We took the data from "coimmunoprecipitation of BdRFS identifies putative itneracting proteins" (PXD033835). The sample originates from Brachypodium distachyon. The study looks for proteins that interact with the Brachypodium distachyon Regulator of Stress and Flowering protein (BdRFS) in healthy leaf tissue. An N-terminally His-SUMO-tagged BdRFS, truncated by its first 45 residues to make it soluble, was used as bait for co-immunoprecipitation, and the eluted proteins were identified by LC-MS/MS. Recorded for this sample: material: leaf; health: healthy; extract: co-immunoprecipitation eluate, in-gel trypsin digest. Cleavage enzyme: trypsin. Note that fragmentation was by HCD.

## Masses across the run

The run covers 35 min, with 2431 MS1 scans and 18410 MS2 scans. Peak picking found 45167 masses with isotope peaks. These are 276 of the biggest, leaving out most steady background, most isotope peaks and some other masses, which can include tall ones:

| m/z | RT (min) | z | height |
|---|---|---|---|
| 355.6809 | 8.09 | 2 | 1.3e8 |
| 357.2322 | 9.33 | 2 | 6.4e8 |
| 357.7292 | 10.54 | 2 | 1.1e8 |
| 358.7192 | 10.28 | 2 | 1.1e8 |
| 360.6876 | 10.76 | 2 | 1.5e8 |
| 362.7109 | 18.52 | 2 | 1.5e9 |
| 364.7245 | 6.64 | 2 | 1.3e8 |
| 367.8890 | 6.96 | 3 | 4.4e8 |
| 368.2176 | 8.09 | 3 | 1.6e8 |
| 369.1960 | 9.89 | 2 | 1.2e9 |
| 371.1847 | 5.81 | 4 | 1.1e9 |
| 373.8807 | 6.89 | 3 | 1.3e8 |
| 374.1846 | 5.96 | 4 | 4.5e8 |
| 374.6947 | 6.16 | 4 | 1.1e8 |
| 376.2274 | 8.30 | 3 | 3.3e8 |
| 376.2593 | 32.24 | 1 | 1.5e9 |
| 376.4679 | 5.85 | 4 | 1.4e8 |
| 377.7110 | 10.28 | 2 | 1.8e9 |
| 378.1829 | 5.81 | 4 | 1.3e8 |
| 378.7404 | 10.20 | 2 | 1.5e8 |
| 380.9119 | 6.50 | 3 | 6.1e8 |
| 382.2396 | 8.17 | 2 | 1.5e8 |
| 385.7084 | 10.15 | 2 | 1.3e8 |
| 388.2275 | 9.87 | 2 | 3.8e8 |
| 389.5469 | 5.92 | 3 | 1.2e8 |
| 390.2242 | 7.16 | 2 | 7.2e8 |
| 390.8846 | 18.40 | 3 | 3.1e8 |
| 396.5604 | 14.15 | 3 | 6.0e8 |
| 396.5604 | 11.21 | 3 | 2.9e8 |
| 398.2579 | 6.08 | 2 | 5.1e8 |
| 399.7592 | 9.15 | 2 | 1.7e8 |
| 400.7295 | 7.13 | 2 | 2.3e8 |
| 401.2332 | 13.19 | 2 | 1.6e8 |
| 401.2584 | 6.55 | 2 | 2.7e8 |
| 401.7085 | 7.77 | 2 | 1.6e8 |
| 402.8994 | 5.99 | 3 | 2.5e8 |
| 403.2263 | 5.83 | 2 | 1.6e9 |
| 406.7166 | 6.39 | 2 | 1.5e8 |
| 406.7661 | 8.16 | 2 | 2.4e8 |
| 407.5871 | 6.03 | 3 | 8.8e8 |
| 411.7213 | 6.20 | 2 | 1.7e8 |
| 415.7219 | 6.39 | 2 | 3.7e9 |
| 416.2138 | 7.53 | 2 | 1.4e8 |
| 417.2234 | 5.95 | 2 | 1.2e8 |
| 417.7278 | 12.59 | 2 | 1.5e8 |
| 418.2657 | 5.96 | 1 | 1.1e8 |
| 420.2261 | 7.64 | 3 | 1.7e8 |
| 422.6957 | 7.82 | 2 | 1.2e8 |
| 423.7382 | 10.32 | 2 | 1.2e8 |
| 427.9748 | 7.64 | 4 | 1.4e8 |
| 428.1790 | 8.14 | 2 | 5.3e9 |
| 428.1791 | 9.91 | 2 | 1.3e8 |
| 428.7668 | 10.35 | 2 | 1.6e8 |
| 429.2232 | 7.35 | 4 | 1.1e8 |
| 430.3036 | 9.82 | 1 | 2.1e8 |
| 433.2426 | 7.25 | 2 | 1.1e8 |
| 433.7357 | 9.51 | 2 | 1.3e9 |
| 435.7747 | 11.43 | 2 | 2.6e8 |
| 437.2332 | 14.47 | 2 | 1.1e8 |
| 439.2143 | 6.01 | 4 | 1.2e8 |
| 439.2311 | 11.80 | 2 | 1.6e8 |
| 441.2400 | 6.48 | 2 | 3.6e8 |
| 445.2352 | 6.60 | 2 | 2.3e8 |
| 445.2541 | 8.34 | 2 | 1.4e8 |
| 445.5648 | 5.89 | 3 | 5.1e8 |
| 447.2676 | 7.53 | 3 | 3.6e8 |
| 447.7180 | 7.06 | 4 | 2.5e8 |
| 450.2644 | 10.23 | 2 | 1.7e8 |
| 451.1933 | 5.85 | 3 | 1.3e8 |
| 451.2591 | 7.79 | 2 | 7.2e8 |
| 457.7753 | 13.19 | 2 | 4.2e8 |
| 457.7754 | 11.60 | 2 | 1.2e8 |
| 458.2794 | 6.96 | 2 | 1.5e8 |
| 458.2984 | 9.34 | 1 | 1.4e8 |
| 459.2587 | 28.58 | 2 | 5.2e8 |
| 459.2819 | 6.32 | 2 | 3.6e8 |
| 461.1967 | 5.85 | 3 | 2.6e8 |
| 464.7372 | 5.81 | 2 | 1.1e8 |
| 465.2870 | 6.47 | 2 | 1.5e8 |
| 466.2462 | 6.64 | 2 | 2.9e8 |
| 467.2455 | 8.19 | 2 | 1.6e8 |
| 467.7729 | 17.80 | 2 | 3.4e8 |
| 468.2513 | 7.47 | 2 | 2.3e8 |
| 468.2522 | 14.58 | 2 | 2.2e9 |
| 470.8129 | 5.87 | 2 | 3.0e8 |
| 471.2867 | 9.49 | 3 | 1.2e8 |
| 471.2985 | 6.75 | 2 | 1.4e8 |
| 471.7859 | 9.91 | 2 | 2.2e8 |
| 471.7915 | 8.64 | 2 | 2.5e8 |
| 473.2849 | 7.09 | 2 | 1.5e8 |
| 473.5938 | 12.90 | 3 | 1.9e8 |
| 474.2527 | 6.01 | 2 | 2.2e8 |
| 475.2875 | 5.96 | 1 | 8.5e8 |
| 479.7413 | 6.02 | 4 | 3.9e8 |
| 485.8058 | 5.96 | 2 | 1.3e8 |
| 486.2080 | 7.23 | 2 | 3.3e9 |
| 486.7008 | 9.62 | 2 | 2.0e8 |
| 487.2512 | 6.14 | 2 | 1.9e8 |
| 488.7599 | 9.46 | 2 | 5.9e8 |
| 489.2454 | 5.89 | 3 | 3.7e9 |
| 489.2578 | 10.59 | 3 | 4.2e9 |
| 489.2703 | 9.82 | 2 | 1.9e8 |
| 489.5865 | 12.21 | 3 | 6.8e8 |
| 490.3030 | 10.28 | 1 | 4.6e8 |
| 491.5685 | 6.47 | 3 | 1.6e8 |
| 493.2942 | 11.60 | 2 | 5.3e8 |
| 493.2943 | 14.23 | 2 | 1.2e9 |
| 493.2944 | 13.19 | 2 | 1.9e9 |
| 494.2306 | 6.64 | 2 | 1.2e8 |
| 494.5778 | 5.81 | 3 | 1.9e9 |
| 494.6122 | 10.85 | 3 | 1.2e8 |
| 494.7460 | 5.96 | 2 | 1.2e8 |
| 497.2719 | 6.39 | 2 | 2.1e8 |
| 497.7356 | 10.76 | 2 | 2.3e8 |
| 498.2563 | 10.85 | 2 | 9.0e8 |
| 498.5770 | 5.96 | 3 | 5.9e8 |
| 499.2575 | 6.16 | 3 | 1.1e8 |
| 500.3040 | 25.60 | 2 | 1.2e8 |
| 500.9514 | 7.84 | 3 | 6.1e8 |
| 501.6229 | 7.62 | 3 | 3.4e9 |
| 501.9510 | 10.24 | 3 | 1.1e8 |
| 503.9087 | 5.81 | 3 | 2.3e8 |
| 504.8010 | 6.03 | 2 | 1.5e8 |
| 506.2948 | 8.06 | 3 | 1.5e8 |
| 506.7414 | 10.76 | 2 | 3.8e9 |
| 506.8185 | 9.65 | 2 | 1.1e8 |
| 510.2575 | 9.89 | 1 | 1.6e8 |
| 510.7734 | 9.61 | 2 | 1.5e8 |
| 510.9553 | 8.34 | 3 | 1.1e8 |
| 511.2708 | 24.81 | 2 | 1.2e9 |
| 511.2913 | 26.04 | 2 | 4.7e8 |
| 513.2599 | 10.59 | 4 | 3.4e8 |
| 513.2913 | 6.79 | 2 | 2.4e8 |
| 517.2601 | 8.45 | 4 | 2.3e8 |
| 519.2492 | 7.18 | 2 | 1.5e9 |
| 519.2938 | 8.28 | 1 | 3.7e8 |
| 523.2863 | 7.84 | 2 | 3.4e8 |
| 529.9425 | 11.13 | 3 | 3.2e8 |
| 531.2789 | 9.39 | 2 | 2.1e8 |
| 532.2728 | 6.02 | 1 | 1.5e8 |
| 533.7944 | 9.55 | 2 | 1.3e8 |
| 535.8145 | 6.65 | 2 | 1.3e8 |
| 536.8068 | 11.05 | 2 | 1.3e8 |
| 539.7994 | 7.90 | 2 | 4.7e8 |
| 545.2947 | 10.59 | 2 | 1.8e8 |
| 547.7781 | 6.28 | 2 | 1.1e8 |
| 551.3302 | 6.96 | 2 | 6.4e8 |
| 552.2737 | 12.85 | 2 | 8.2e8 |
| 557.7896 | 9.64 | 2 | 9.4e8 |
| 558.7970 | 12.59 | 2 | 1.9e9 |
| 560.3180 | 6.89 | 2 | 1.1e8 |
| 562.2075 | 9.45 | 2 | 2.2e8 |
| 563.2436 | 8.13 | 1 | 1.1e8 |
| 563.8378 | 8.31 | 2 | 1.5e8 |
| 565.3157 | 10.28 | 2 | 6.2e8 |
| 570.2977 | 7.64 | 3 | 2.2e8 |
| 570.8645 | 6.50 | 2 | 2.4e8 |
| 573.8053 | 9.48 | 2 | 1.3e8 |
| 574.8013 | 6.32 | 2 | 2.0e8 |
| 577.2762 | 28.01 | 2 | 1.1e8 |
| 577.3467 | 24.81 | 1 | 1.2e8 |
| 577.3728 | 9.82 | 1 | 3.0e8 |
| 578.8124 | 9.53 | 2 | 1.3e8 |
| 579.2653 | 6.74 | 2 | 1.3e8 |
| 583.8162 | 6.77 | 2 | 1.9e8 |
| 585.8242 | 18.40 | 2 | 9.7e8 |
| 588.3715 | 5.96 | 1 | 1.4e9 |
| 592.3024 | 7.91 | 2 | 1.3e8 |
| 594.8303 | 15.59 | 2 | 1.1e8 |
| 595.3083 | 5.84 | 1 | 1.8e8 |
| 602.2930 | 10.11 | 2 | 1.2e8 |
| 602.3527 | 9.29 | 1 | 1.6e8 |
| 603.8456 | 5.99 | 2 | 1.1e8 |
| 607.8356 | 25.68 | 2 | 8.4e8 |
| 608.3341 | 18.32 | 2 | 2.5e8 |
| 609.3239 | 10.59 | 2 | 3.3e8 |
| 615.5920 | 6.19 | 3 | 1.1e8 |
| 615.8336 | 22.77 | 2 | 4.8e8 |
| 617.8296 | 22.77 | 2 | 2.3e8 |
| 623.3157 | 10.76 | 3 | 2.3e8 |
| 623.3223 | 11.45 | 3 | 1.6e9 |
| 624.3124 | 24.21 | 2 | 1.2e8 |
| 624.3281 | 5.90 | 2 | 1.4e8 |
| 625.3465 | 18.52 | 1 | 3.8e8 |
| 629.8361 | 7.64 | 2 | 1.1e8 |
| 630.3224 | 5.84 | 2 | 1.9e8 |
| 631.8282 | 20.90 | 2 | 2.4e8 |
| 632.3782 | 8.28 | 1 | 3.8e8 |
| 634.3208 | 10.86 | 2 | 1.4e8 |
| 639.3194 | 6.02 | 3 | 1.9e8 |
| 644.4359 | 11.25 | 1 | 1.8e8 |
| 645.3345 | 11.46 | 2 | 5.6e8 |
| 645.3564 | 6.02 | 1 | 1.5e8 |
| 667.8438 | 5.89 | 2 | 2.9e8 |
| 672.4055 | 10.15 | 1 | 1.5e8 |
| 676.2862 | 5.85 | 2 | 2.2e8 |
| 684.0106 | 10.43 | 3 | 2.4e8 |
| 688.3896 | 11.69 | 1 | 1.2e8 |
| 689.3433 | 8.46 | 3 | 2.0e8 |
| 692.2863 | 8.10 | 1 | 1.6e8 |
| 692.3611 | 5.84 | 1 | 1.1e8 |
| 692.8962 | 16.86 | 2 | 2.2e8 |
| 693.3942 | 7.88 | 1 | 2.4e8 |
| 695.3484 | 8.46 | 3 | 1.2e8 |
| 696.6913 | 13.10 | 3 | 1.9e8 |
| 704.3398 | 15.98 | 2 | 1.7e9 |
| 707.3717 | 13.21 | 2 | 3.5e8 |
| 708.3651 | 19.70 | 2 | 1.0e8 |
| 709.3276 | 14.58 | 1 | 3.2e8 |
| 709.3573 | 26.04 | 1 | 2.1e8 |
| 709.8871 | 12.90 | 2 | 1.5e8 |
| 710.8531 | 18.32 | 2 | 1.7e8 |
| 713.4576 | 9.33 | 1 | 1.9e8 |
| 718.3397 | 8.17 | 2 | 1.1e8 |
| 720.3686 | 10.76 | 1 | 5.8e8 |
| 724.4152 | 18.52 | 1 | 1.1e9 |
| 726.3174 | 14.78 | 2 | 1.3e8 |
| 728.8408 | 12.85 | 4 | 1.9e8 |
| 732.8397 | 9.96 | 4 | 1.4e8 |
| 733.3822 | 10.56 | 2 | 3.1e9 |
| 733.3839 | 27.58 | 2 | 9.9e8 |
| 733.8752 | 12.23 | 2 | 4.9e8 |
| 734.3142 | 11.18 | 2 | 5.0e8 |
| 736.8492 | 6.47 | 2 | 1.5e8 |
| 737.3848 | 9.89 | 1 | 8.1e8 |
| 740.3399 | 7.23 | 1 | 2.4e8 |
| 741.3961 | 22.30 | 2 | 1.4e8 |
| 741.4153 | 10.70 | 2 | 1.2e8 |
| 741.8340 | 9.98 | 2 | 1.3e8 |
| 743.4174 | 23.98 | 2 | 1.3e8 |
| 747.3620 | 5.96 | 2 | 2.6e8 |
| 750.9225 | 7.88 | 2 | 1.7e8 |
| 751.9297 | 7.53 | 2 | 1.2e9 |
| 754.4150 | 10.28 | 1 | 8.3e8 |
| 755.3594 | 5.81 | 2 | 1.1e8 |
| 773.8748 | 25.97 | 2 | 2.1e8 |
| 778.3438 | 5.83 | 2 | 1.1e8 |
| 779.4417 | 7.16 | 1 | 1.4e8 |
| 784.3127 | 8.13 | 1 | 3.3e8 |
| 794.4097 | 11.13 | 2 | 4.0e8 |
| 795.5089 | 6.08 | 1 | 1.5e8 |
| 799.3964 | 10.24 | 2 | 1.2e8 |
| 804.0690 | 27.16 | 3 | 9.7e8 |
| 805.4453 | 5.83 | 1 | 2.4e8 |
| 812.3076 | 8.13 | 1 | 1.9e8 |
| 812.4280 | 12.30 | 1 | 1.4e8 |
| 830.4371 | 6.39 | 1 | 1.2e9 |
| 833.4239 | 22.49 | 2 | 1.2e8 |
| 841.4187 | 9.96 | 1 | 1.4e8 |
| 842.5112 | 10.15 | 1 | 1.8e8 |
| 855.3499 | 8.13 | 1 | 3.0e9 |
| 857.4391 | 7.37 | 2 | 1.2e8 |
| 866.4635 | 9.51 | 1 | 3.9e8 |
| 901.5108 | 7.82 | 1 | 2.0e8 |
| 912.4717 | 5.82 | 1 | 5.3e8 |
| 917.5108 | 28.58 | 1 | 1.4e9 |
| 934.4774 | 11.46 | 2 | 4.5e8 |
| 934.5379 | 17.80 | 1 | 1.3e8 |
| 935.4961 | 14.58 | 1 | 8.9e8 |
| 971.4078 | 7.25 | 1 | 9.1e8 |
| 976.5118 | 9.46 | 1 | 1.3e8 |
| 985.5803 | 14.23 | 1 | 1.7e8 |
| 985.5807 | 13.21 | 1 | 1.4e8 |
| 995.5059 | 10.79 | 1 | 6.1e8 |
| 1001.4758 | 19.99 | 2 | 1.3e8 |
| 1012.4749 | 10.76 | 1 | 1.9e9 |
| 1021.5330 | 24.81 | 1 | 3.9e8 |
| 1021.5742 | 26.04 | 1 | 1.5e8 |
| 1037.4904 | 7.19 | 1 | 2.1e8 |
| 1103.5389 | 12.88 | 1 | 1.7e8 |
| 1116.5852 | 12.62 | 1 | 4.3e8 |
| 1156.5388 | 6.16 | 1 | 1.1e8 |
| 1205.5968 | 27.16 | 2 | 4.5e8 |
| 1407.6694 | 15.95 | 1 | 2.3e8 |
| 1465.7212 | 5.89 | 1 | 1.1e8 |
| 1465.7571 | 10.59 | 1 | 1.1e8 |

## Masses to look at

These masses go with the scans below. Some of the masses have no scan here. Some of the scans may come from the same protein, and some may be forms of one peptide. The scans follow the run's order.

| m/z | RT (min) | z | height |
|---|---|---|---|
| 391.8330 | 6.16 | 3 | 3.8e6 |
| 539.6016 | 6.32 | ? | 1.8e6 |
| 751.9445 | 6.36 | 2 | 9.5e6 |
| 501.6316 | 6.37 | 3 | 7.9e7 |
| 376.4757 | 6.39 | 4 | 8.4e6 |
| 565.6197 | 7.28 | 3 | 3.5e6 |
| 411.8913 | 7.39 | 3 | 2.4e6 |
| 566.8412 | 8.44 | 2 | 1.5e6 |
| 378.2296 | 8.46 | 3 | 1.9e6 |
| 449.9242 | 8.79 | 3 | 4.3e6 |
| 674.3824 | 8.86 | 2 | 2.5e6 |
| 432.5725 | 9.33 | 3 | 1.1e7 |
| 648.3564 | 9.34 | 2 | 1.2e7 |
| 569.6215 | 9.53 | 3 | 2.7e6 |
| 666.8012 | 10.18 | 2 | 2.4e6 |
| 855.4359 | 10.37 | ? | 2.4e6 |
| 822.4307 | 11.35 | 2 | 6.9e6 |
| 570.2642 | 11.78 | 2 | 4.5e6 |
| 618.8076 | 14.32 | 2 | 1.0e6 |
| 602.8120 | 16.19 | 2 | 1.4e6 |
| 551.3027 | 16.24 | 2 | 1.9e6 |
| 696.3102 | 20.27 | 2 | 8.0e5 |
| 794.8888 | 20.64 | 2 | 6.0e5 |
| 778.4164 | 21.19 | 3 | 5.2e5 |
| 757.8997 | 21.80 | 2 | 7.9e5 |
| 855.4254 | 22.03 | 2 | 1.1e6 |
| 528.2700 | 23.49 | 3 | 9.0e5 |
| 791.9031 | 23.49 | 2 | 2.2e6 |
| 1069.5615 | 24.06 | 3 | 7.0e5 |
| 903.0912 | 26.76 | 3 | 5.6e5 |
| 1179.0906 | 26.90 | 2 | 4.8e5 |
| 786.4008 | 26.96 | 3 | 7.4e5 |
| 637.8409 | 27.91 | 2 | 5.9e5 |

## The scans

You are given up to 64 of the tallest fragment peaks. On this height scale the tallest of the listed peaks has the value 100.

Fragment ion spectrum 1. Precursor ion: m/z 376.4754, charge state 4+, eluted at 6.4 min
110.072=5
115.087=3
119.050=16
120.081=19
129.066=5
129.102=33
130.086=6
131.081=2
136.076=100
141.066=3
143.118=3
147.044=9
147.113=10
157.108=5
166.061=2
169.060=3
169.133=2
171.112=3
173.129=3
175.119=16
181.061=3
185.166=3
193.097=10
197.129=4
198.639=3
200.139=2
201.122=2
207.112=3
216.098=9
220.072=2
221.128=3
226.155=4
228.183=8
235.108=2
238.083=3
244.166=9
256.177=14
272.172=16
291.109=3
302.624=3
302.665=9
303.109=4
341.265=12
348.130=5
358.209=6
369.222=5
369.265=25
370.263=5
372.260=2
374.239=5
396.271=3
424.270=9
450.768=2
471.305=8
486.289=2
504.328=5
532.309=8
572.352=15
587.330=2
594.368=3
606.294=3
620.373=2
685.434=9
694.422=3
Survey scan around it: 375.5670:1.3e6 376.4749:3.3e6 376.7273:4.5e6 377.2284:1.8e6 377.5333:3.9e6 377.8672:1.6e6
Labelled peaks: 175.12 -> y1 +R; 272.17 -> y2 +P; 471.31 -> y4 +AK; 572.35 -> y5 +T; 685.43 -> y6 +L; 450.77 -> y8(2+) +SQ; 486.29 -> y9(2+) +A; 256.18 -> b2 +RV; 369.27 -> b3 +I; 157.11 -> y1-H2O; 120.08 -> b2-NH3(2+); 228.18 -> a2; 341.27 -> a3; 200.14 -> int AK; 207.11 -> int YA-CO; 216.10 -> int SQ; 226.16 -> int KP; 235.11 -> int YA; 136.08 -> immonium Y
Proposed peptide: RVIYASQLTAKPR, probability 0.99

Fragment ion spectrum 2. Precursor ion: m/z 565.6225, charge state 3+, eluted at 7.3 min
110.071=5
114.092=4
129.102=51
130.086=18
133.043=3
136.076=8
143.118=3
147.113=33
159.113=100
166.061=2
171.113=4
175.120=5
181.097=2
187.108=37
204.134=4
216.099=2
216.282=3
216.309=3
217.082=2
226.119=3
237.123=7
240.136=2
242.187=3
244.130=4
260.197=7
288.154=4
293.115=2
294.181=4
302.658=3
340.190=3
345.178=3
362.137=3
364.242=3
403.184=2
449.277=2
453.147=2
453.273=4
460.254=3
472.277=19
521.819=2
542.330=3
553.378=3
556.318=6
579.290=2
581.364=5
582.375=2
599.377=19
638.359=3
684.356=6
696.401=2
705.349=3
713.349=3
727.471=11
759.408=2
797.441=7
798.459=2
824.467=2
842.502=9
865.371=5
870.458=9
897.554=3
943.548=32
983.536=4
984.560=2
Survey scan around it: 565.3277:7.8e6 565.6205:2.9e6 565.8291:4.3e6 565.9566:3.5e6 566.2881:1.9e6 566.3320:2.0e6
Labelled peaks: 147.11 -> y1 +K; 204.13 -> y2 +G; 713.35 -> y12(2+); 171.11 -> b2 +LG; 129.10 -> y1-H2O; 130.09 -> y1-NH3; 187.11 -> y2-NH3; 143.12 -> a2; 242.19 -> a3
Proposed peptide: LGVTMKNDEKDLM(ox)GK, probability 0.30; alternatively LGVTM(ox)KNDEKDLMGK, probability 0.25

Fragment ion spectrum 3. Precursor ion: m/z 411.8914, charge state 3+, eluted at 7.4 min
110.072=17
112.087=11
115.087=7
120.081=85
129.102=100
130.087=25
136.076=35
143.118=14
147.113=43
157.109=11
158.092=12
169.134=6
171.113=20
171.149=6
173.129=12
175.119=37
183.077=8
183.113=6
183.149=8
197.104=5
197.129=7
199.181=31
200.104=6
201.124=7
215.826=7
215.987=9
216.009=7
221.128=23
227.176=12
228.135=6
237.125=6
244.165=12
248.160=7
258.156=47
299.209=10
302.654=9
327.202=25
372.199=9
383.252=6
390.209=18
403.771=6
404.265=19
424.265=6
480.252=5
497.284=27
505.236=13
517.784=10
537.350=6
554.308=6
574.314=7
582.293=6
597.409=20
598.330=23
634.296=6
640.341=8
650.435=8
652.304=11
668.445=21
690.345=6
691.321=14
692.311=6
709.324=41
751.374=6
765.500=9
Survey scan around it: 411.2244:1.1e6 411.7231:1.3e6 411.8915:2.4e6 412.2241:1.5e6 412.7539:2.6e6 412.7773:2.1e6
Labelled peaks: 147.11 -> y1 +K; 248.16 -> y2 +T; 517.78 -> y9(2+); 200.10 -> b2 +AQ; 129.10 -> y1-H2O; 130.09 -> y1-NH3; 183.08 -> b2-NH3; 112.09 -> immonium R-NH3; 120.08 -> immonium F
Proposed peptide: AQGRPLTDFTK, probability 0.90

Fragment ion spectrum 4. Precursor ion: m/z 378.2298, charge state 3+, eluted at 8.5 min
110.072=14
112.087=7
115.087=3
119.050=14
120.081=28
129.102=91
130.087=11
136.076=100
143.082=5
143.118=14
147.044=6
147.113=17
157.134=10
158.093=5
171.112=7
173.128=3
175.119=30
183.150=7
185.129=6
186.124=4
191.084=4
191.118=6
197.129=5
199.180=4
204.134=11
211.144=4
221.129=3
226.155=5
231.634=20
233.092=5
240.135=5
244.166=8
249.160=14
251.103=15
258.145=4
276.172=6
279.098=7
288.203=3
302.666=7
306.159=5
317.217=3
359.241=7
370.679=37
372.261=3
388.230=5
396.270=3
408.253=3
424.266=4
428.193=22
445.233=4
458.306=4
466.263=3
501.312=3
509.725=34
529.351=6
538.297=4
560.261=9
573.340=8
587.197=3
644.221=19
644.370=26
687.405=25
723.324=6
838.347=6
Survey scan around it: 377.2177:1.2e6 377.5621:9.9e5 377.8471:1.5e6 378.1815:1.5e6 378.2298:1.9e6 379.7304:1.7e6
Labelled peaks: 147.11 -> y1 +K; 204.13 -> y2 +G; 317.22 -> y3 +I; 687.41 -> y7; 408.25 -> y8(2+) +K; 171.11 -> b2 +VA; 644.37 -> b6; 129.10 -> y1-H2O; 130.09 -> y1-NH3; 186.12 -> y2-H2O; 143.12 -> a2; 120.08 -> immonium F
Proposed peptide: VAFKPTATIGK, probability 0.99

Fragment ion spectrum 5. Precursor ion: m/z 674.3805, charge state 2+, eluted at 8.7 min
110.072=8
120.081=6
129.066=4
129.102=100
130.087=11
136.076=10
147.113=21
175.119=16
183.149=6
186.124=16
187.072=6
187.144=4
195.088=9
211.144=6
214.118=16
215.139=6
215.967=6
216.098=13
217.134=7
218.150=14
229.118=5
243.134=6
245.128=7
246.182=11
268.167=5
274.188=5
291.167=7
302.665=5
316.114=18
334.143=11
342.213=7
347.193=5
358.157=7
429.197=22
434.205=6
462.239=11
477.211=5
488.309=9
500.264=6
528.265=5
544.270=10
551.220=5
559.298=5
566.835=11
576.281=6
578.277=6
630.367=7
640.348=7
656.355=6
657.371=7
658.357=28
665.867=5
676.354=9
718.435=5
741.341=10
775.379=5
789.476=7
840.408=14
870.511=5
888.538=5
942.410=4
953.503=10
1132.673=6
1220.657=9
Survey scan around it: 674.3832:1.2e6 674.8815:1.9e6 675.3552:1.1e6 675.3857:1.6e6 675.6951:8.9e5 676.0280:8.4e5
Labelled peaks: 147.11 -> y1 +K; 218.15 -> y2 +A; 718.44 -> y6; 789.48 -> y7 +A; 888.54 -> y8 +V; 1132.67 -> y10 +PF; 566.84 -> y10(2+); 216.10 -> b2 +TN; 559.30 -> b5 +PFV; 129.10 -> y1-H2O; 130.09 -> y1-NH3; 500.26 -> b9-H2O(2+); 665.87 -> p-NH3(2+); 110.07 -> immonium H; 120.08 -> immonium F
Proposed peptide: TNPFVAHHLLAK, probability 0.99

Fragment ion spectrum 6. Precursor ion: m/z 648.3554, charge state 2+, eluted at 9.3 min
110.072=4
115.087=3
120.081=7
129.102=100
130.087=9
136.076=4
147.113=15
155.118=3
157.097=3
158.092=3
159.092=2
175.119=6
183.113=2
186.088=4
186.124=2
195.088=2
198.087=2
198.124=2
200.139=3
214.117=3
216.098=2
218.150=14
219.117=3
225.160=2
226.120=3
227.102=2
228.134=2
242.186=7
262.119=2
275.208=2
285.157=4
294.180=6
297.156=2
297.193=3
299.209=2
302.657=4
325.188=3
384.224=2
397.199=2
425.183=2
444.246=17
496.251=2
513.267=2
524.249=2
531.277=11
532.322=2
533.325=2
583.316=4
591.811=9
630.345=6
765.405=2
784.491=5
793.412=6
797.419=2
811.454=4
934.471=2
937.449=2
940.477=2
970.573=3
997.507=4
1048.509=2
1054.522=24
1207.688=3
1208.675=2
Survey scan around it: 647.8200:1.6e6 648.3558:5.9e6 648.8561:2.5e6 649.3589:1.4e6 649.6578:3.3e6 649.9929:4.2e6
Labelled peaks: 147.11 -> y1 +K; 218.15 -> y2 +A; 444.25 -> y4 +PE; 531.28 -> y5 +S; 630.35 -> y6 +V; 793.41 -> y7 +Y; 940.48 -> y8 +F; 997.51 -> y9 +G; 1054.52 -> y10 +G; 591.81 -> y11(2+) +K; 242.19 -> b2 +LK; 299.21 -> b3 +G; 129.10 -> y1-H2O; 130.09 -> y1-NH3; 200.14 -> y2-H2O; 513.27 -> y5-H2O; 225.16 -> b2-NH3; 262.12 -> int GGF; 425.18 -> int GGFY; 120.08 -> immonium F; 136.08 -> immonium Y
Proposed peptide: LKGGFYVSPEAK, probability 0.99

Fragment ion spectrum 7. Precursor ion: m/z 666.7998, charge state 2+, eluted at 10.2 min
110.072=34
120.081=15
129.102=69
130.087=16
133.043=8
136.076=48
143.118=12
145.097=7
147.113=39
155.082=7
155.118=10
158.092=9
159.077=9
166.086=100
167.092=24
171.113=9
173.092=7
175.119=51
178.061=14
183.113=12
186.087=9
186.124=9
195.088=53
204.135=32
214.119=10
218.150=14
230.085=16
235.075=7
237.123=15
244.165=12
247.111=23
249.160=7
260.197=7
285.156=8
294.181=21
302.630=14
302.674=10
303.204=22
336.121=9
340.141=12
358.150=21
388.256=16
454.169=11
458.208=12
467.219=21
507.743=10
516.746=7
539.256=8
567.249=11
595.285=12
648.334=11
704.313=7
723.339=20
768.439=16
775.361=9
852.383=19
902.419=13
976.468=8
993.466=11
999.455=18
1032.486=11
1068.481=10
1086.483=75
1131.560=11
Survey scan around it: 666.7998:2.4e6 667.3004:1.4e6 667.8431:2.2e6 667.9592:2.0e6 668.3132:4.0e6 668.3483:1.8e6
Labelled peaks: 175.12 -> y1 +R; 467.22 -> y3 +YE; 595.29 -> y4 +Q; 723.34 -> y5 +Q; 852.38 -> y6 +E; 999.46 -> y7 +F; 1086.48 -> y8 +S; 247.11 -> b2 +VM(ox); 158.09 -> y1-NH3; 1068.48 -> y8-H2O; 183.11 -> b2-CH4SO; 120.08 -> immonium F; 136.08 -> immonium Y
Proposed peptide: VM(ox)SFEQQYER, probability 0.99

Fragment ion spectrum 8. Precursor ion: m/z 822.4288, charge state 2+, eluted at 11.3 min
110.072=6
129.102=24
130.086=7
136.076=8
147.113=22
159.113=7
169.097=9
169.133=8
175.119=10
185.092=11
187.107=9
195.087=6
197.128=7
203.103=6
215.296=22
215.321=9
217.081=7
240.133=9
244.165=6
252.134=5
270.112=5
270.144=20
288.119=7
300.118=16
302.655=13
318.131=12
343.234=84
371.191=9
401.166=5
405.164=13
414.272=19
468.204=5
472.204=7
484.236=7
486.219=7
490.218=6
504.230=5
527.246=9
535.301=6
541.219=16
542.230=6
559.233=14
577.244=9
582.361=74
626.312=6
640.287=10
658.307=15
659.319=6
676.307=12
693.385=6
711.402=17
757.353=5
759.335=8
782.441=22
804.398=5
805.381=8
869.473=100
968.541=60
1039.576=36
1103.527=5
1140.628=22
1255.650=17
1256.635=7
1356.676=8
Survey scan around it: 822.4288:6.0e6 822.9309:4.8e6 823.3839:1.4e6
Labelled peaks: 147.11 -> y1 +K; 343.23 -> y3 +PV; 414.27 -> y4 +A; 582.36 -> y6 +PA; 711.40 -> y7 +E; 782.44 -> y8 +A; 869.47 -> y9 +S; 968.54 -> y10 +V; 1039.58 -> y11 +A; 1140.63 -> y12 +T; 1255.65 -> y13 +D; 187.11 -> b2 +VS; 504.23 -> b5 +TTD; 676.31 -> b7 +TA; 129.10 -> y1-H2O; 130.09 -> y1-NH3; 169.10 -> b2-H2O; 270.14 -> b3-H2O; 371.19 -> b4-H2O; 486.22 -> b5-H2O; 658.31 -> b7-H2O; 159.11 -> a2; 169.13 -> int PV-CO; 185.09 -> int TT-H2O; 197.13 -> int PV; 203.10 -> int TT; 217.08 -> int TD; 240.13 -> int PAA; 288.12 -> int DTA; 300.12 -> int TTD-H2O; 318.13 -> int TTD; 405.16 -> int STTD
Proposed peptide: VSTTDTAVSAEPAAPVK, probability 0.99

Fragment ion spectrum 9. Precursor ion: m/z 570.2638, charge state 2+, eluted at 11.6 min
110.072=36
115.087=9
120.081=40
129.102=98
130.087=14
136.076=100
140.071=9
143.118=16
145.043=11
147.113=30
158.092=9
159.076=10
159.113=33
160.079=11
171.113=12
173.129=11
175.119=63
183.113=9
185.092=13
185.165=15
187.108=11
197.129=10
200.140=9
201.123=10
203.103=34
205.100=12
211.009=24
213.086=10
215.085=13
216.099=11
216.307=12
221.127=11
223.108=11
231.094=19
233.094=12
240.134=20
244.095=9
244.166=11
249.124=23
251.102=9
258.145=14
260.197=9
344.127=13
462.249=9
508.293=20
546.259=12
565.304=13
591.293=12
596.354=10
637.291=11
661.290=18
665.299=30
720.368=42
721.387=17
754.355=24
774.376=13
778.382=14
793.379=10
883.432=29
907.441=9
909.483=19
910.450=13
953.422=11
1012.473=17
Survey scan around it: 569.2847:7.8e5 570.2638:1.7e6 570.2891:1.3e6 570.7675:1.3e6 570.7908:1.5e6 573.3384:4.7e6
Labelled peaks: 175.12 -> y1 +R; 665.30 -> y6; 778.38 -> y7 +I; 233.09 -> b2 +MT; 158.09 -> y1-NH3; 215.09 -> b2-H2O; 344.13 -> b3-H2O; 205.10 -> a2; 120.08 -> immonium F
Proposed peptide: MTEIGGDNFR, probability 0.90

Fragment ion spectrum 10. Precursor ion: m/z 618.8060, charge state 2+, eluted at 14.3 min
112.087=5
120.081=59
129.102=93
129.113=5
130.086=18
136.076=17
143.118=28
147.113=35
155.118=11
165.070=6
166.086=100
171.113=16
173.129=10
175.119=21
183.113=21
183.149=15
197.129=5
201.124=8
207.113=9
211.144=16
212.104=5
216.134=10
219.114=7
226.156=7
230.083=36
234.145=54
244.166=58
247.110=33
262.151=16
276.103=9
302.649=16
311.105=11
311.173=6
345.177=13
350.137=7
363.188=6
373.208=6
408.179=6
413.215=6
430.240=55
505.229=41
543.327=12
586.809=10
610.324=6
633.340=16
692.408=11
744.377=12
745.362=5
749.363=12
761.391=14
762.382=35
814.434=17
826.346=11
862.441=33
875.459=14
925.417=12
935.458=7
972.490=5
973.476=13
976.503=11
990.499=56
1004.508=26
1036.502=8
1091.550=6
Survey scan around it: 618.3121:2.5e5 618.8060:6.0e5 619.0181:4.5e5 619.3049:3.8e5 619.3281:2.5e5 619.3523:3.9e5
Labelled peaks: 175.12 -> y1 +R; 262.15 -> y2 +S; 430.24 -> y4 +PA; 543.33 -> y5 +L; 761.39 -> y6 +W(diox); 862.44 -> y7 +T; 990.50 -> y8 +Q; 247.11 -> b2 +VM(ox); 413.22 -> y4-NH3; 972.49 -> y8-H2O; 973.48 -> y8-NH3; 183.11 -> b2-CH4SO; 311.17 -> b3-CH4SO; 219.11 -> a2; 586.81 -> p-CH4SO(2+); 112.09 -> immonium R-NH3; 129.11 -> immonium R
Proposed peptide: VM(ox)QTW(diox)LPASR, probability 0.90

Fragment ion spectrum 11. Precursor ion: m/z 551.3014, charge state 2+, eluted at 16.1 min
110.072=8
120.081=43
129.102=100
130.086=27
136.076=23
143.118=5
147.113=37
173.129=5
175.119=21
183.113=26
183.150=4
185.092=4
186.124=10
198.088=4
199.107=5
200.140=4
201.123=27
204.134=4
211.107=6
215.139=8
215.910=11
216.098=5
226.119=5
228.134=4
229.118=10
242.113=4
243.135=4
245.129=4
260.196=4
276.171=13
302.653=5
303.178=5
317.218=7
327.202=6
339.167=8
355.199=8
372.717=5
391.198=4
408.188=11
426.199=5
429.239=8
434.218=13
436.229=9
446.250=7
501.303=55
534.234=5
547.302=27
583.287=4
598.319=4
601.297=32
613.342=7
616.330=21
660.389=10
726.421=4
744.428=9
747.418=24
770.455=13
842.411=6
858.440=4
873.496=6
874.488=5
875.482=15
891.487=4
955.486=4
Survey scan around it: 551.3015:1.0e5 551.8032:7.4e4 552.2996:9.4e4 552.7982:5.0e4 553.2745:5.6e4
Labelled peaks: 147.11 -> y1 +K; 260.20 -> y2 +I; 317.22 -> y3 +G; 501.30 -> y5 +PS; 616.33 -> y6 +D; 744.43 -> y7 +K; 372.72 -> y7(2+); 891.49 -> y8 +F; 446.25 -> y8(2+); 211.11 -> b2 +(pyro)-QV; 601.30 -> b5 +FKD; 842.41 -> b8 +PSG; 955.49 -> b9 +I; 129.10 -> y1-H2O; 130.09 -> y1-NH3; 598.32 -> y6-H2O; 726.42 -> y7-H2O; 583.29 -> b5-H2O; 183.11 -> a2; 242.11 -> int PSG; 355.20 -> int PSGI; 391.20 -> int FKD; 120.08 -> immonium F
Proposed peptide: (pyro)-QVFKDPSGIK, probability 0.99

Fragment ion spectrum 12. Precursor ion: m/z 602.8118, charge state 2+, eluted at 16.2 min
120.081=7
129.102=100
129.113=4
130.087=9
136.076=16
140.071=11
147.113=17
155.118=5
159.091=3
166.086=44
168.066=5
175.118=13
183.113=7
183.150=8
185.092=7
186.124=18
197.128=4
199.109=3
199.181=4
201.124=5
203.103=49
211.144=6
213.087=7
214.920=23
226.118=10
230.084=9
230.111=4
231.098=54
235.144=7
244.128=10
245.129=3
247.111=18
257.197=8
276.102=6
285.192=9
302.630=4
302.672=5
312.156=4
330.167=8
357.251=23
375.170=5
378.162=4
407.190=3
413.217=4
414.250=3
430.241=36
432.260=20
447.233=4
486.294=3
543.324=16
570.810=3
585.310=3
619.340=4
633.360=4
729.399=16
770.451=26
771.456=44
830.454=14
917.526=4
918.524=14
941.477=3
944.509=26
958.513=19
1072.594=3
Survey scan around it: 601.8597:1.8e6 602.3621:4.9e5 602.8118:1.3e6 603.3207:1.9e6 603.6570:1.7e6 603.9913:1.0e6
Compared with scan 10, the neutral mass is about 31.99 Da lighter. Shared peaks include that scan's b2, y1, y4 and y5. Shifted by that mass: scan 10's y6 to 729.40, y7 to 830.45, y8 to 958.51.
Labelled peaks: 175.12 -> y1 +R; 430.24 -> y4 +PAS; 543.32 -> y5 +L; 729.40 -> y6 +W; 830.45 -> y7 +T; 958.51 -> y8 +Q; 247.11 -> b2 +VM(ox); 375.17 -> b3 +Q; 245.13 -> y2-NH3; 413.22 -> y4-NH3; 941.48 -> y8-NH3; 183.11 -> b2-CH4SO; 570.81 -> p-CH4SO(2+); 129.11 -> immonium R; 159.09 -> immonium W
Proposed peptide: VM(ox)QTWLPASR, probability 0.99
Likely interfering peptide: TEVYDKKPDVFEPLK [z=3] - 147.11 -> y1; 231.10 -> b2; 330.17 -> b3; 357.25 -> y3; 486.29 -> y4; 633.36 -> y5; 944.51 -> y8

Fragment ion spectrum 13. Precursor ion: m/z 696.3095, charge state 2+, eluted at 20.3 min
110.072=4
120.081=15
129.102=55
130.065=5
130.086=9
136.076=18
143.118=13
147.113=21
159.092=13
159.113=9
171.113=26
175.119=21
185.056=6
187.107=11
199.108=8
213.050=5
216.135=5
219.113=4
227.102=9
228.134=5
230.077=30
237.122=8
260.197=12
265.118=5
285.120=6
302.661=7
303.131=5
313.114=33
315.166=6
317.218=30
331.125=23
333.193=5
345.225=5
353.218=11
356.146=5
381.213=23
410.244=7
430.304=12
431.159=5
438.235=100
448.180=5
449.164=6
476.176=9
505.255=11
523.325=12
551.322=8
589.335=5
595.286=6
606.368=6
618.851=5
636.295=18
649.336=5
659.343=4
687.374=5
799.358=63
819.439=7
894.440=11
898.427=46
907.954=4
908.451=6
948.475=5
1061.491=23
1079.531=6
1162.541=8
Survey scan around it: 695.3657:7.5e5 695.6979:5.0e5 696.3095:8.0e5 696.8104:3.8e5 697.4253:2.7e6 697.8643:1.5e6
Labelled peaks: 175.12 -> y1 +R; 345.23 -> y3 +GL; 505.26 -> y4 +C(cam); 636.30 -> y5 +M; 799.36 -> y6 +Y; 898.43 -> y7 +V; 1061.49 -> y8 +Y; 1162.54 -> y9 +T; 230.08 -> b2 +DN; 331.13 -> b3 +T; 213.05 -> b2-NH3; 313.11 -> b3-H2O; 476.18 -> b4-H2O; 303.13 -> a3; 136.08 -> immonium Y
Proposed peptide: DNTYVYMC(cam)GLR, probability 0.99

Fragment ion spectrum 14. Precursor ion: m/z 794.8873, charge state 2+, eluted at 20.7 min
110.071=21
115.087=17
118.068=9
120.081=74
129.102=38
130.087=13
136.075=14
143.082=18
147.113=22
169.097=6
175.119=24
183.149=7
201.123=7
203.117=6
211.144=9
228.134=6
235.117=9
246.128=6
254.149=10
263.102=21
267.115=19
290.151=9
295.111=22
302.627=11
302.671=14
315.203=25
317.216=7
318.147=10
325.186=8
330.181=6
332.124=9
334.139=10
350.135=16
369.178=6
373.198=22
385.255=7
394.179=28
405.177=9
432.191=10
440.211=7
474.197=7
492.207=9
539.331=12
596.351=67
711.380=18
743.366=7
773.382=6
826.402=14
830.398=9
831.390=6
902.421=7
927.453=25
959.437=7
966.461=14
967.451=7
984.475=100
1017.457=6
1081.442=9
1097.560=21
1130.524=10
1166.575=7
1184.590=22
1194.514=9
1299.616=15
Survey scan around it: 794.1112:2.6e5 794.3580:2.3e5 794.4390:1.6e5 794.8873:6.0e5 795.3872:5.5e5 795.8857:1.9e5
Labelled peaks: 175.12 -> y1 +R; 385.26 -> y3 +PL; 539.33 -> y5 +PG; 596.35 -> y6 +G; 711.38 -> y7 +D; 826.40 -> y8 +D; 927.45 -> y9 +T; 984.48 -> y10 +G; 1097.56 -> y11 +L; 1184.59 -> y12 +S; 1299.62 -> y13 +D; 143.08 -> b2 +AA; 290.15 -> b3 +F; 405.18 -> b4 +D; 492.21 -> b5 +S; 966.46 -> y10-H2O; 967.45 -> y10-NH3; 1166.58 -> y12-H2O; 474.20 -> b5-H2O; 115.09 -> a2; 183.15 -> int PL-CO; 201.12 -> int SL; 211.14 -> int PL; 263.10 -> int FD; 332.12 -> int FDS-H2O; 334.14 -> int AFD; 350.14 -> int FDS; 120.08 -> immonium F
Proposed peptide: AAFDSLGTDDGPGPLR, probability 0.99

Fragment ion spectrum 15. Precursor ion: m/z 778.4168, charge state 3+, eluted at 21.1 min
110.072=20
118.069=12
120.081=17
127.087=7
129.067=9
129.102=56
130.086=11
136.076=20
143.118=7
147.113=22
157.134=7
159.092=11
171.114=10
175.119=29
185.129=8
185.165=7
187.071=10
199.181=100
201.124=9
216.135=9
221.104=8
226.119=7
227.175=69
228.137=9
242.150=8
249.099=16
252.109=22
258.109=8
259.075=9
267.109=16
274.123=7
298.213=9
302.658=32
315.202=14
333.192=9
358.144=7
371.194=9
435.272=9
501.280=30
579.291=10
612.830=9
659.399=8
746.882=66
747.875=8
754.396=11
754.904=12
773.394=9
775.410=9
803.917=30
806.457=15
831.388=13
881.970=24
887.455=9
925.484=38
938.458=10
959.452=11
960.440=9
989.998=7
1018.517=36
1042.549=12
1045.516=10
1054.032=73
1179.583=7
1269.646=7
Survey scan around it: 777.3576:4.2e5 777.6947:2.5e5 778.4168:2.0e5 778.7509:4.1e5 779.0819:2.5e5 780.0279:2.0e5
Labelled peaks: 175.12 -> y1 +R; 806.46 -> y7; 612.83 -> y10(2+) +RFD; 775.41 -> y13(2+) +PID; 803.92 -> y14(2+) +G; 881.97 -> y16(2+) +GV; 925.48 -> y17(2+) +S; 990.00 -> y18(2+) +E; 1018.52 -> y19(2+) +G; 1054.03 -> y20(2+) +A; 227.18 -> b2 +LL; 298.21 -> b3 +A; 1045.52 -> y20-NH3(2+); 199.18 -> a2; 129.07 -> int AG; 157.13 -> int LA-CO; 185.13 -> int LA; 187.07 -> int GE; 216.14 -> int SK; 242.15 -> int LAG; 258.11 -> int AGE; 371.19 -> int LAGE; 120.08 -> immonium F
Proposed peptide: LLAGESGVGPIDRFDASKFPTR, probability 0.90

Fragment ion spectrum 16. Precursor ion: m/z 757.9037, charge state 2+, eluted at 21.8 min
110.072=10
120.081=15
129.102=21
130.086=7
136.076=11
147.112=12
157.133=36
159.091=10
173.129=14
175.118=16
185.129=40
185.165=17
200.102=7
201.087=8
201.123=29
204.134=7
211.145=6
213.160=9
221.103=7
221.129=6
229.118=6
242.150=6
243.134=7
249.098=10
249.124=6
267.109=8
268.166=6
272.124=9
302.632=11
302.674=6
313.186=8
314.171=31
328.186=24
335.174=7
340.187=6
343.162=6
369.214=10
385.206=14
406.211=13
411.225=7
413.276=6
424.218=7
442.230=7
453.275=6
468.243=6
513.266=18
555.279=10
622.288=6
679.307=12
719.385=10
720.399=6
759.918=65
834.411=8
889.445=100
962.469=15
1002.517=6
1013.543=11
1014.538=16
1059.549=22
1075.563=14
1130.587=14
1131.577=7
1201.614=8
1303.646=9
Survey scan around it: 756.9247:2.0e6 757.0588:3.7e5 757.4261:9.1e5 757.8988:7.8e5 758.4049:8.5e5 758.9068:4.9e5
Labelled peaks: 147.11 -> y1 +K; 204.13 -> y2 +G; 335.17 -> y3 +M; 406.21 -> y4 +A; 622.29 -> y6 +SE; 679.31 -> y7 +G; 889.45 -> y9 +PL; 1002.52 -> y10 +L; 1059.55 -> y11 +G; 1130.59 -> y12 +A; 1201.61 -> y13 +A; 185.13 -> b2 +AL; 314.17 -> b3 +E; 385.21 -> b4 +A; 513.27 -> b6 +AG; 129.10 -> y1-H2O; 130.09 -> y1-NH3; 157.13 -> a2; 200.10 -> int AAG; 201.09 -> int EA; 211.15 -> int LP; 242.15 -> int AGL; 243.13 -> int LE; 268.17 -> int GLP; 272.12 -> int EAA; 313.19 -> int AAGL; 555.28 -> int PLGSEA
Proposed peptide: ALEAAGLPLGSEAMGK, probability 0.99

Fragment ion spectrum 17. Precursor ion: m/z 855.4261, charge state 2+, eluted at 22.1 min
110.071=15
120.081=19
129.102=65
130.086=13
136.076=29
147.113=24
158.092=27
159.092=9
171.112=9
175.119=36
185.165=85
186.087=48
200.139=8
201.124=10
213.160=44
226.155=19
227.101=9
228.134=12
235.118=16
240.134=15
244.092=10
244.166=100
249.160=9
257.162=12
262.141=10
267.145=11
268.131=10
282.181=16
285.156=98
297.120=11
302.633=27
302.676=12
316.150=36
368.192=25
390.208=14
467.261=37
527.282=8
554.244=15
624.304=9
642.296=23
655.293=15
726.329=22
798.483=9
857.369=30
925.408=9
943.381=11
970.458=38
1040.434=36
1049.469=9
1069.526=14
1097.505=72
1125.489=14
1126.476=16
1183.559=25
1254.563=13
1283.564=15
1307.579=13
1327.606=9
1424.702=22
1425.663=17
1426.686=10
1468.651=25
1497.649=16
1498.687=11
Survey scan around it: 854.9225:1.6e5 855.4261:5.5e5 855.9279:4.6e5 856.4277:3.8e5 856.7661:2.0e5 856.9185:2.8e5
Labelled peaks: 147.11 -> y1 +K; 262.14 -> y2 +D; 554.24 -> y4 +YE; 655.29 -> y5 +T; 726.33 -> y6 +A; 857.37 -> y7 +M; 970.46 -> y8 +I; 1069.53 -> y9 +V; 1183.56 -> y10 +N; 213.16 -> b2 +VI; 527.28 -> b5 +ENA; 129.10 -> y1-H2O; 130.09 -> y1-NH3; 624.30 -> b6-NH3; 185.17 -> a2; 285.16 -> int ANV; 136.08 -> immonium Y
Proposed peptide: VIENANVIMATYEDK, probability 0.99

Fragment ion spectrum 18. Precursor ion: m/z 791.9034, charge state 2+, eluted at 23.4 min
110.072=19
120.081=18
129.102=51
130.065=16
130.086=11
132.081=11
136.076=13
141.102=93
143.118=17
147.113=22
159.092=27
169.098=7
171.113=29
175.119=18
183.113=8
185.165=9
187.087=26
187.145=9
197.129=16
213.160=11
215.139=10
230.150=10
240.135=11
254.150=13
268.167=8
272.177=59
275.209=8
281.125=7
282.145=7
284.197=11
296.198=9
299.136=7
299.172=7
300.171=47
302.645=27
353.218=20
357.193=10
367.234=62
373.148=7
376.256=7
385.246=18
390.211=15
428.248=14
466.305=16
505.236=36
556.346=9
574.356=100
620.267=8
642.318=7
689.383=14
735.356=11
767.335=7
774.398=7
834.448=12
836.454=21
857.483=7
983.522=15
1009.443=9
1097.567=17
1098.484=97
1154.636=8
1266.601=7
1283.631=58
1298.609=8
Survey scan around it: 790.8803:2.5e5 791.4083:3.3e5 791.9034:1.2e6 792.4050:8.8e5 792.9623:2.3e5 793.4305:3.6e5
Labelled peaks: 147.11 -> y1 +K; 275.21 -> y2 +K; 376.26 -> y3 +T; 574.36 -> y5 +PT; 689.38 -> y6 +D; 836.45 -> y7 +F; 983.52 -> y8 +F; 1097.57 -> y9 +N; 1283.63 -> y11 +GE; 642.32 -> y11(2+); 735.36 -> y12(2+) +W; 300.17 -> b2 +LW; 357.19 -> b3 +G; 1009.44 -> b8; 129.10 -> y1-H2O; 130.09 -> y1-NH3; 556.35 -> y5-H2O; 1266.60 -> y11-NH3; 272.18 -> a2; 120.08 -> immonium F; 159.09 -> immonium W
Proposed peptide: LWGENFFDPTTKK, probability 0.99

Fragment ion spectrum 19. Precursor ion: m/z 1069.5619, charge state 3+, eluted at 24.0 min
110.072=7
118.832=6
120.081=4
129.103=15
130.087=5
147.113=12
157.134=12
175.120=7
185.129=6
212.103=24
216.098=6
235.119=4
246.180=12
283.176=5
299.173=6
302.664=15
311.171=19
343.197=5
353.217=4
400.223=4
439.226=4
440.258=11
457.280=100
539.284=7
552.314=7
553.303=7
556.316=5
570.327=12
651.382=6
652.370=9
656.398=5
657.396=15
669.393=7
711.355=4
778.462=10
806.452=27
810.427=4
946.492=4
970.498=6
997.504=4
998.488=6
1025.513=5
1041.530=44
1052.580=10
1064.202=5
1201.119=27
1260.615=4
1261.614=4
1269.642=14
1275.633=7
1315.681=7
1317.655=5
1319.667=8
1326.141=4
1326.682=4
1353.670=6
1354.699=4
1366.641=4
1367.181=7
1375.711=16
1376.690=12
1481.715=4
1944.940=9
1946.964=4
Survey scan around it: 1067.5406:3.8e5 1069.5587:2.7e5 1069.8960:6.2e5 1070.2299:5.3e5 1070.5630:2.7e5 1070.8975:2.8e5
Labelled peaks: 147.11 -> y1 +K; 246.18 -> y2 +V; 457.28 -> y4 +PN; 657.40 -> y6 +TV; 1315.68 -> y12; 1201.12 -> y21(2+); 1269.64 -> y22(2+) +H; 185.13 -> b2 +AI; 299.17 -> b3 +N; 400.22 -> b4 +T; 570.33 -> b6 +GL; 669.39 -> b7 +V; 806.45 -> b8 +H; 552.31 -> b11(2+) +PSI; 946.49 -> b17(2+); 1275.63 -> b23(2+); 1326.14 -> b24(2+) +T; 1375.71 -> b25(2+) +V; 129.10 -> y1-H2O; 130.09 -> y1-NH3; 343.20 -> y3-NH3; 440.26 -> y4-NH3; 1260.62 -> y22-H2O(2+); 439.23 -> b5-H2O; 553.30 -> b6-NH3; 651.38 -> b7-H2O; 652.37 -> b7-NH3; 1317.66 -> b24-NH3(2+); 1367.18 -> b25-NH3(2+); 157.13 -> a2; 778.46 -> a8; 212.10 -> int PN; 216.10 -> int NT; 235.12 -> int HP; 311.17 -> int VPN; 110.07 -> immonium H; 120.08 -> immonium F
Proposed peptide: AINTGLVHPSINQFNREPAVEFDTVPNVK, probability 0.90

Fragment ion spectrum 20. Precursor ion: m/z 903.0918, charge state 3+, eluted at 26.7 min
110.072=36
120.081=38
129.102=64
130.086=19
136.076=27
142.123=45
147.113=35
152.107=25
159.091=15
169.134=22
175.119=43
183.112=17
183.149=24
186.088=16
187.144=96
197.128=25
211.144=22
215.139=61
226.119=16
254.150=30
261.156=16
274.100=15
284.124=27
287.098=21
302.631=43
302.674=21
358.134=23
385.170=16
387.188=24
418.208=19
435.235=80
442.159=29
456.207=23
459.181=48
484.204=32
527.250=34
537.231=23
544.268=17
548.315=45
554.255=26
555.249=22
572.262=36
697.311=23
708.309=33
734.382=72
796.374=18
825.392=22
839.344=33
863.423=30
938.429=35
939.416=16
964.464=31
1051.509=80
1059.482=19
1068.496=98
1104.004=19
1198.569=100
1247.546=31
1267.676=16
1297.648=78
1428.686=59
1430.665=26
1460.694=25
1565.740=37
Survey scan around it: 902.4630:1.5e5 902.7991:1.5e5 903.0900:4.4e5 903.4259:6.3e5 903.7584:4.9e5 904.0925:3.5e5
Labelled peaks: 175.12 -> y1 +R; 435.24 -> y3 +PY; 548.32 -> y4 +I; 734.38 -> y6 +GE; 863.42 -> y7 +E; 964.46 -> y8 +T; 1051.51 -> y9 +S; 1198.57 -> y10 +F; 1297.65 -> y11 +V; 1428.69 -> y12 +M; 1565.74 -> y13 +H; 1068.50 -> y18(2+); 1104.00 -> y19(2+) +A; 215.14 -> b2 +LT; 387.19 -> b4 +GD; 572.26 -> b6 +NA; 418.21 -> y3-NH3; 1059.48 -> y18-H2O(2+); 197.13 -> b2-H2O; 254.15 -> b3-H2O; 484.20 -> b5-NH3; 554.26 -> b6-H2O; 555.25 -> b6-NH3; 938.43 -> b10-H2O; 939.42 -> b10-NH3; 187.14 -> a2; 183.15 -> int IP-CO; 186.09 -> int NA; 211.14 -> int IP; 226.12 -> int APG; 284.12 -> int PGE; 287.10 -> int GDN; 358.13 -> int GDNA; 385.17 -> int PGET; 708.31 -> int PGETWH; 110.07 -> immonium H; 120.08 -> immonium F; 136.08 -> immonium Y; 159.09 -> immonium W
Proposed peptide: LTGDNAPGETWHMVFSTEGEIPYR, probability 0.99

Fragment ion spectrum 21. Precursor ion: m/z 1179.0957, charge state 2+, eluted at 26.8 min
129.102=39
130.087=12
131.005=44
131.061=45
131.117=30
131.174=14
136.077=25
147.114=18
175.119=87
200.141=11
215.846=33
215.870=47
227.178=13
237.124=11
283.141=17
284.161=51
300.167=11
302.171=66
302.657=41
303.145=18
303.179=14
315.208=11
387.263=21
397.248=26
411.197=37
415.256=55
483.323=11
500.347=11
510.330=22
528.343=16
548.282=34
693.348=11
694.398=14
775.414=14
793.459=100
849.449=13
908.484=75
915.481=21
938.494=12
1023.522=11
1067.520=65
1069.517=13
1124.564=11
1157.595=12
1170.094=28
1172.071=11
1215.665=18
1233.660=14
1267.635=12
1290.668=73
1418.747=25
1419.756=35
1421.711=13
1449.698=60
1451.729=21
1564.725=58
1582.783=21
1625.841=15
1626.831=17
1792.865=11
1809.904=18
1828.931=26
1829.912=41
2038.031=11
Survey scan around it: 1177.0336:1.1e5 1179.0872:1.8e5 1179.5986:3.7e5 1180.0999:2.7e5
Labelled peaks: 175.12 -> y1 +R; 694.40 -> y6; 793.46 -> y7 +V; 908.48 -> y8 +D; 1023.52 -> y9 +D; 1233.66 -> y11 +PL; 1290.67 -> y12 +G; 1582.78 -> y14 +YE; 1809.90 -> y16 +NL; 2038.03 -> y18 +VE; 548.28 -> b4; 775.41 -> b6 +NL; 1067.52 -> b8 +YE; 1449.70 -> b12; 1564.73 -> b13 +D; 1792.87 -> y16-NH3; 303.15 -> b2-NH3; 1421.71 -> a12; 1170.09 -> p-H2O(2+); 136.08 -> immonium Y
Proposed peptide: YRVENLYEGPLDDVYATAIR, probability 0.99

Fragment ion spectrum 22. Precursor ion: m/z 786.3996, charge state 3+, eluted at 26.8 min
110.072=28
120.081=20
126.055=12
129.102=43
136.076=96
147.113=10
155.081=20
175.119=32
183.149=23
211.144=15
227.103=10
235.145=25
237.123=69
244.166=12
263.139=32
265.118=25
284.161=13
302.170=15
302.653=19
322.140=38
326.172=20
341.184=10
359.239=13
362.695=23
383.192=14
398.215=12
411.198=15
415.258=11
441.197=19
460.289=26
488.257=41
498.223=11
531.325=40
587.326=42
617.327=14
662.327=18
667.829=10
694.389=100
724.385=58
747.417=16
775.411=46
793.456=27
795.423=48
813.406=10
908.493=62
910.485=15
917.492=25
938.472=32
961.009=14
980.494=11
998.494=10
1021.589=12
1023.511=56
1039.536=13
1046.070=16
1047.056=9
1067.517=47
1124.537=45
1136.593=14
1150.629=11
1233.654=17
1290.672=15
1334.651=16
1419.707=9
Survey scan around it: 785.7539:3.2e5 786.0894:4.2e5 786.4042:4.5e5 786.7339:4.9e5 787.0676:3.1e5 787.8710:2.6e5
Same neutral mass as scan 21, at another charge and at about the same time. Shared peaks include that scan's b8, y1, y6, y7, y8, y9, y11 and y12.
Labelled peaks: 175.12 -> y1 +R; 359.24 -> y3 +AI; 460.29 -> y4 +T; 531.33 -> y5 +A; 694.39 -> y6 +Y; 793.46 -> y7 +V; 908.49 -> y8 +D; 1023.51 -> y9 +D; 1136.59 -> y10 +L; 1233.65 -> y11 +P; 617.33 -> y11(2+); 1290.67 -> y12 +G; 1419.71 -> y13 +E; 662.33 -> b5; 775.41 -> b6 +L; 938.47 -> b7 +Y; 1067.52 -> b8 +E; 1124.54 -> b9 +G; 747.42 -> a6; 910.49 -> a7; 155.08 -> int GP; 183.15 -> int PL-CO; 211.14 -> int PL; 235.15 -> int VY-CO; 263.14 -> int VY; 326.17 -> int PLD; 383.19 -> int GPLD; 441.20 -> int PLDD; 136.08 -> immonium Y
Proposed peptide: YRVENLYEGPLDDVYATAIR, probability 0.99

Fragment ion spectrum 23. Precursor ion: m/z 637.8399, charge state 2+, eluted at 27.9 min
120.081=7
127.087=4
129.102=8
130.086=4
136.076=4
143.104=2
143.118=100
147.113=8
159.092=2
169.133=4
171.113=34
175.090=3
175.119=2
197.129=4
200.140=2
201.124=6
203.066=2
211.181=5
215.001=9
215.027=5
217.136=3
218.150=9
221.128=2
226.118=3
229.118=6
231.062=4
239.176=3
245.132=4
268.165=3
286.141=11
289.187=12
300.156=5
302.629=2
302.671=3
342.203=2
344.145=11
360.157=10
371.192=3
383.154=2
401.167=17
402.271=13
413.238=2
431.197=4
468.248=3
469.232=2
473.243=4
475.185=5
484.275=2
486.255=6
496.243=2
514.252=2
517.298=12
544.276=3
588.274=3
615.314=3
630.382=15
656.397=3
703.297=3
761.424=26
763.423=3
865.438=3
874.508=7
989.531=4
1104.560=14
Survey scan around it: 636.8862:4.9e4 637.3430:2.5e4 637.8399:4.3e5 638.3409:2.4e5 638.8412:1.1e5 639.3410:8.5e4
Labelled peaks: 147.11 -> y1 +K; 218.15 -> y2 +A; 289.19 -> y3 +A; 402.27 -> y4 +L; 517.30 -> y5 +D; 630.38 -> y6 +I; 761.42 -> y7 +M; 874.51 -> y8 +I; 989.53 -> y9 +D; 1104.56 -> y10 +D; 171.11 -> b2 +GI; 286.14 -> b3 +D; 401.17 -> b4 +D; 514.25 -> b5 +I; 129.10 -> y1-H2O; 130.09 -> y1-NH3; 200.14 -> y2-H2O; 201.12 -> y2-NH3; 544.28 -> y10-NH3(2+); 383.15 -> b4-H2O; 496.24 -> b5-H2O; 143.12 -> a2; 486.26 -> a5; 203.07 -> int DD-CO; 217.14 -> int IM-CO; 229.12 -> int ID; 231.06 -> int DD; 245.13 -> int IM; 300.16 -> int DLA; 342.20 -> int IDL; 344.15 -> int IDD; 360.16 -> int DIM; 371.19 -> int DLAA; 413.24 -> int IDLA; 473.24 -> int DIMI; 475.19 -> int DDIM
Proposed peptide: GIDDIMIDLAAK, probability 0.99

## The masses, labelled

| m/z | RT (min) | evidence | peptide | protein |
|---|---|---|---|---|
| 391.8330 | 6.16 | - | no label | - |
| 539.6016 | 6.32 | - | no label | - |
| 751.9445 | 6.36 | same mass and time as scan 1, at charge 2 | RVIYASQLTAKPR | Tr-type G domain-containing protein (I1I9Y4) |
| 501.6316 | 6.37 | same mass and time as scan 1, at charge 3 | RVIYASQLTAKPR | Tr-type G domain-containing protein (I1I9Y4) |
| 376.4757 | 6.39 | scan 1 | RVIYASQLTAKPR | Tr-type G domain-containing protein (I1I9Y4) |
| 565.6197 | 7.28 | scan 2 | LGVTMKNDEKDLM(ox)GK (only a guess) | Tr-type G domain-containing protein (I1I9Y4), if the peptide is right |
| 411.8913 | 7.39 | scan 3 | AQGRPLTDFTK | Malic enzyme (A0A0Q3FCD9) |
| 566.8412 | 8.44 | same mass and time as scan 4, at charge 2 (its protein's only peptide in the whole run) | VAFKPTATIGK | Chorismate synthase (I1H7C4) (rests on one peptide) |
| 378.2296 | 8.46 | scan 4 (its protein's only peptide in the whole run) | VAFKPTATIGK | Chorismate synthase (I1H7C4) (rests on one peptide) |
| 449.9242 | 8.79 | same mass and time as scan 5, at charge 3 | TNPFVAHHLLAK | rps19 |
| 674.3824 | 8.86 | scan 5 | TNPFVAHHLLAK | rps19 |
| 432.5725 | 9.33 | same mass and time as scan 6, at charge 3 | LKGGFYVSPEAK | Ribosomal protein L30 ferredoxin-like fold domain-containing protein (I1J1I2) |
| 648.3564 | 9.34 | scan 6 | LKGGFYVSPEAK | Ribosomal protein L30 ferredoxin-like fold domain-containing protein (I1J1I2) |
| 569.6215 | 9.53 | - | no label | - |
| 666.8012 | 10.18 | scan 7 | VM(ox)SFEQQYER | Malic enzyme (A0A0Q3FCD9) |
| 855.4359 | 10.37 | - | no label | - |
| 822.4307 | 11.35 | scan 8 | VSTTDTAVSAEPAAPVK | Ferredoxin--NADP reductase, chloroplastic (I1HW30) |
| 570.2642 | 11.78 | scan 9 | MTEIGGDNFR | Ferredoxin--NADP reductase, chloroplastic (I1HW30) |
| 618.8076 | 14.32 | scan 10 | VM(ox)QTW(diox)LPASR | Tr-type G domain-containing protein (I1I9Y4) |
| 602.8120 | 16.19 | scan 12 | VM(ox)QTWLPASR | Tr-type G domain-containing protein (I1I9Y4) |
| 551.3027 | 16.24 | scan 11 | (pyro)-QVFKDPSGIK | 3-oxoacyl-[acyl-carrier-protein] synthase (I1H029) |
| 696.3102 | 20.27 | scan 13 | DNTYVYMC(cam)GLR | Ferredoxin--NADP reductase, chloroplastic (I1HW30) |
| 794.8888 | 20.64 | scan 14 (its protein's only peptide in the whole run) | AAFDSLGTDDGPGPLR | RNA-binding protein 8A (I1HFH3) (rests on one peptide) |
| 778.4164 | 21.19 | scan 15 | LLAGESGVGPIDRFDASKFPTR | 3-oxoacyl-[acyl-carrier-protein] synthase (I1H029) |
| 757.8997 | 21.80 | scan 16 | ALEAAGLPLGSEAMGK | 3-oxoacyl-[acyl-carrier-protein] synthase (I1H029) |
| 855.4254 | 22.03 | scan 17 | VIENANVIMATYEDK | Tr-type G domain-containing protein (I1I9Y4) |
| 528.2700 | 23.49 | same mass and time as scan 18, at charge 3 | LWGENFFDPTTKK | Tr-type G domain-containing protein (I1I9Y4) |
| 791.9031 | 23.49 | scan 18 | LWGENFFDPTTKK | Tr-type G domain-containing protein (I1I9Y4) |
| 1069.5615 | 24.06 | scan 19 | AINTGLVHPSINQFNREPAVEFDTVPNVK | 3-oxoacyl-[acyl-carrier-protein] synthase (I1H029) |
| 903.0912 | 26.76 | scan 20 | LTGDNAPGETWHMVFSTEGEIPYR | Ferredoxin--NADP reductase, chloroplastic (I1HW30) |
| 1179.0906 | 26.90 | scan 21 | YRVENLYEGPLDDVYATAIR | Tr-type G domain-containing protein (I1I9Y4) |
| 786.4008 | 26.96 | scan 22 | YRVENLYEGPLDDVYATAIR | Tr-type G domain-containing protein (I1I9Y4) |
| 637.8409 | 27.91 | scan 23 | GIDDIMIDLAAK | Ferredoxin--NADP reductase, chloroplastic (I1HW30) |

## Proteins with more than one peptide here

- Scans 1, 10, 12, 17, 18, 21 and 22: 5 peptides of Tr-type G domain-containing protein (LOC106865398, I1I9Y4). These scans cover residues 181-195, 244-256, 321-330, 349-368 and 712-724 of its 843 residues. Scan 2 may belong here too.
- Scans 3 and 7: 2 peptides of Malic enzyme (LOC100844092, A0A0Q3FCD9). These scans cover residues 73-82 and 321-331 of its 617 residues.
- Scans 8, 9, 13, 20 and 23: 5 peptides of Ferredoxin--NADP reductase, chloroplastic (LOC100824314, I1HW30). These scans cover residues 43-59, 92-115, 263-272, 309-319 and 324-335 of its 358 residues.
- Scans 11, 15, 16 and 19: 4 peptides of 3-oxoacyl-[acyl-carrier-protein] synthase (LOC100838454, I1H029). These scans cover residues 73-94, 130-145, 371-380 and 406-434 of its 463 residues.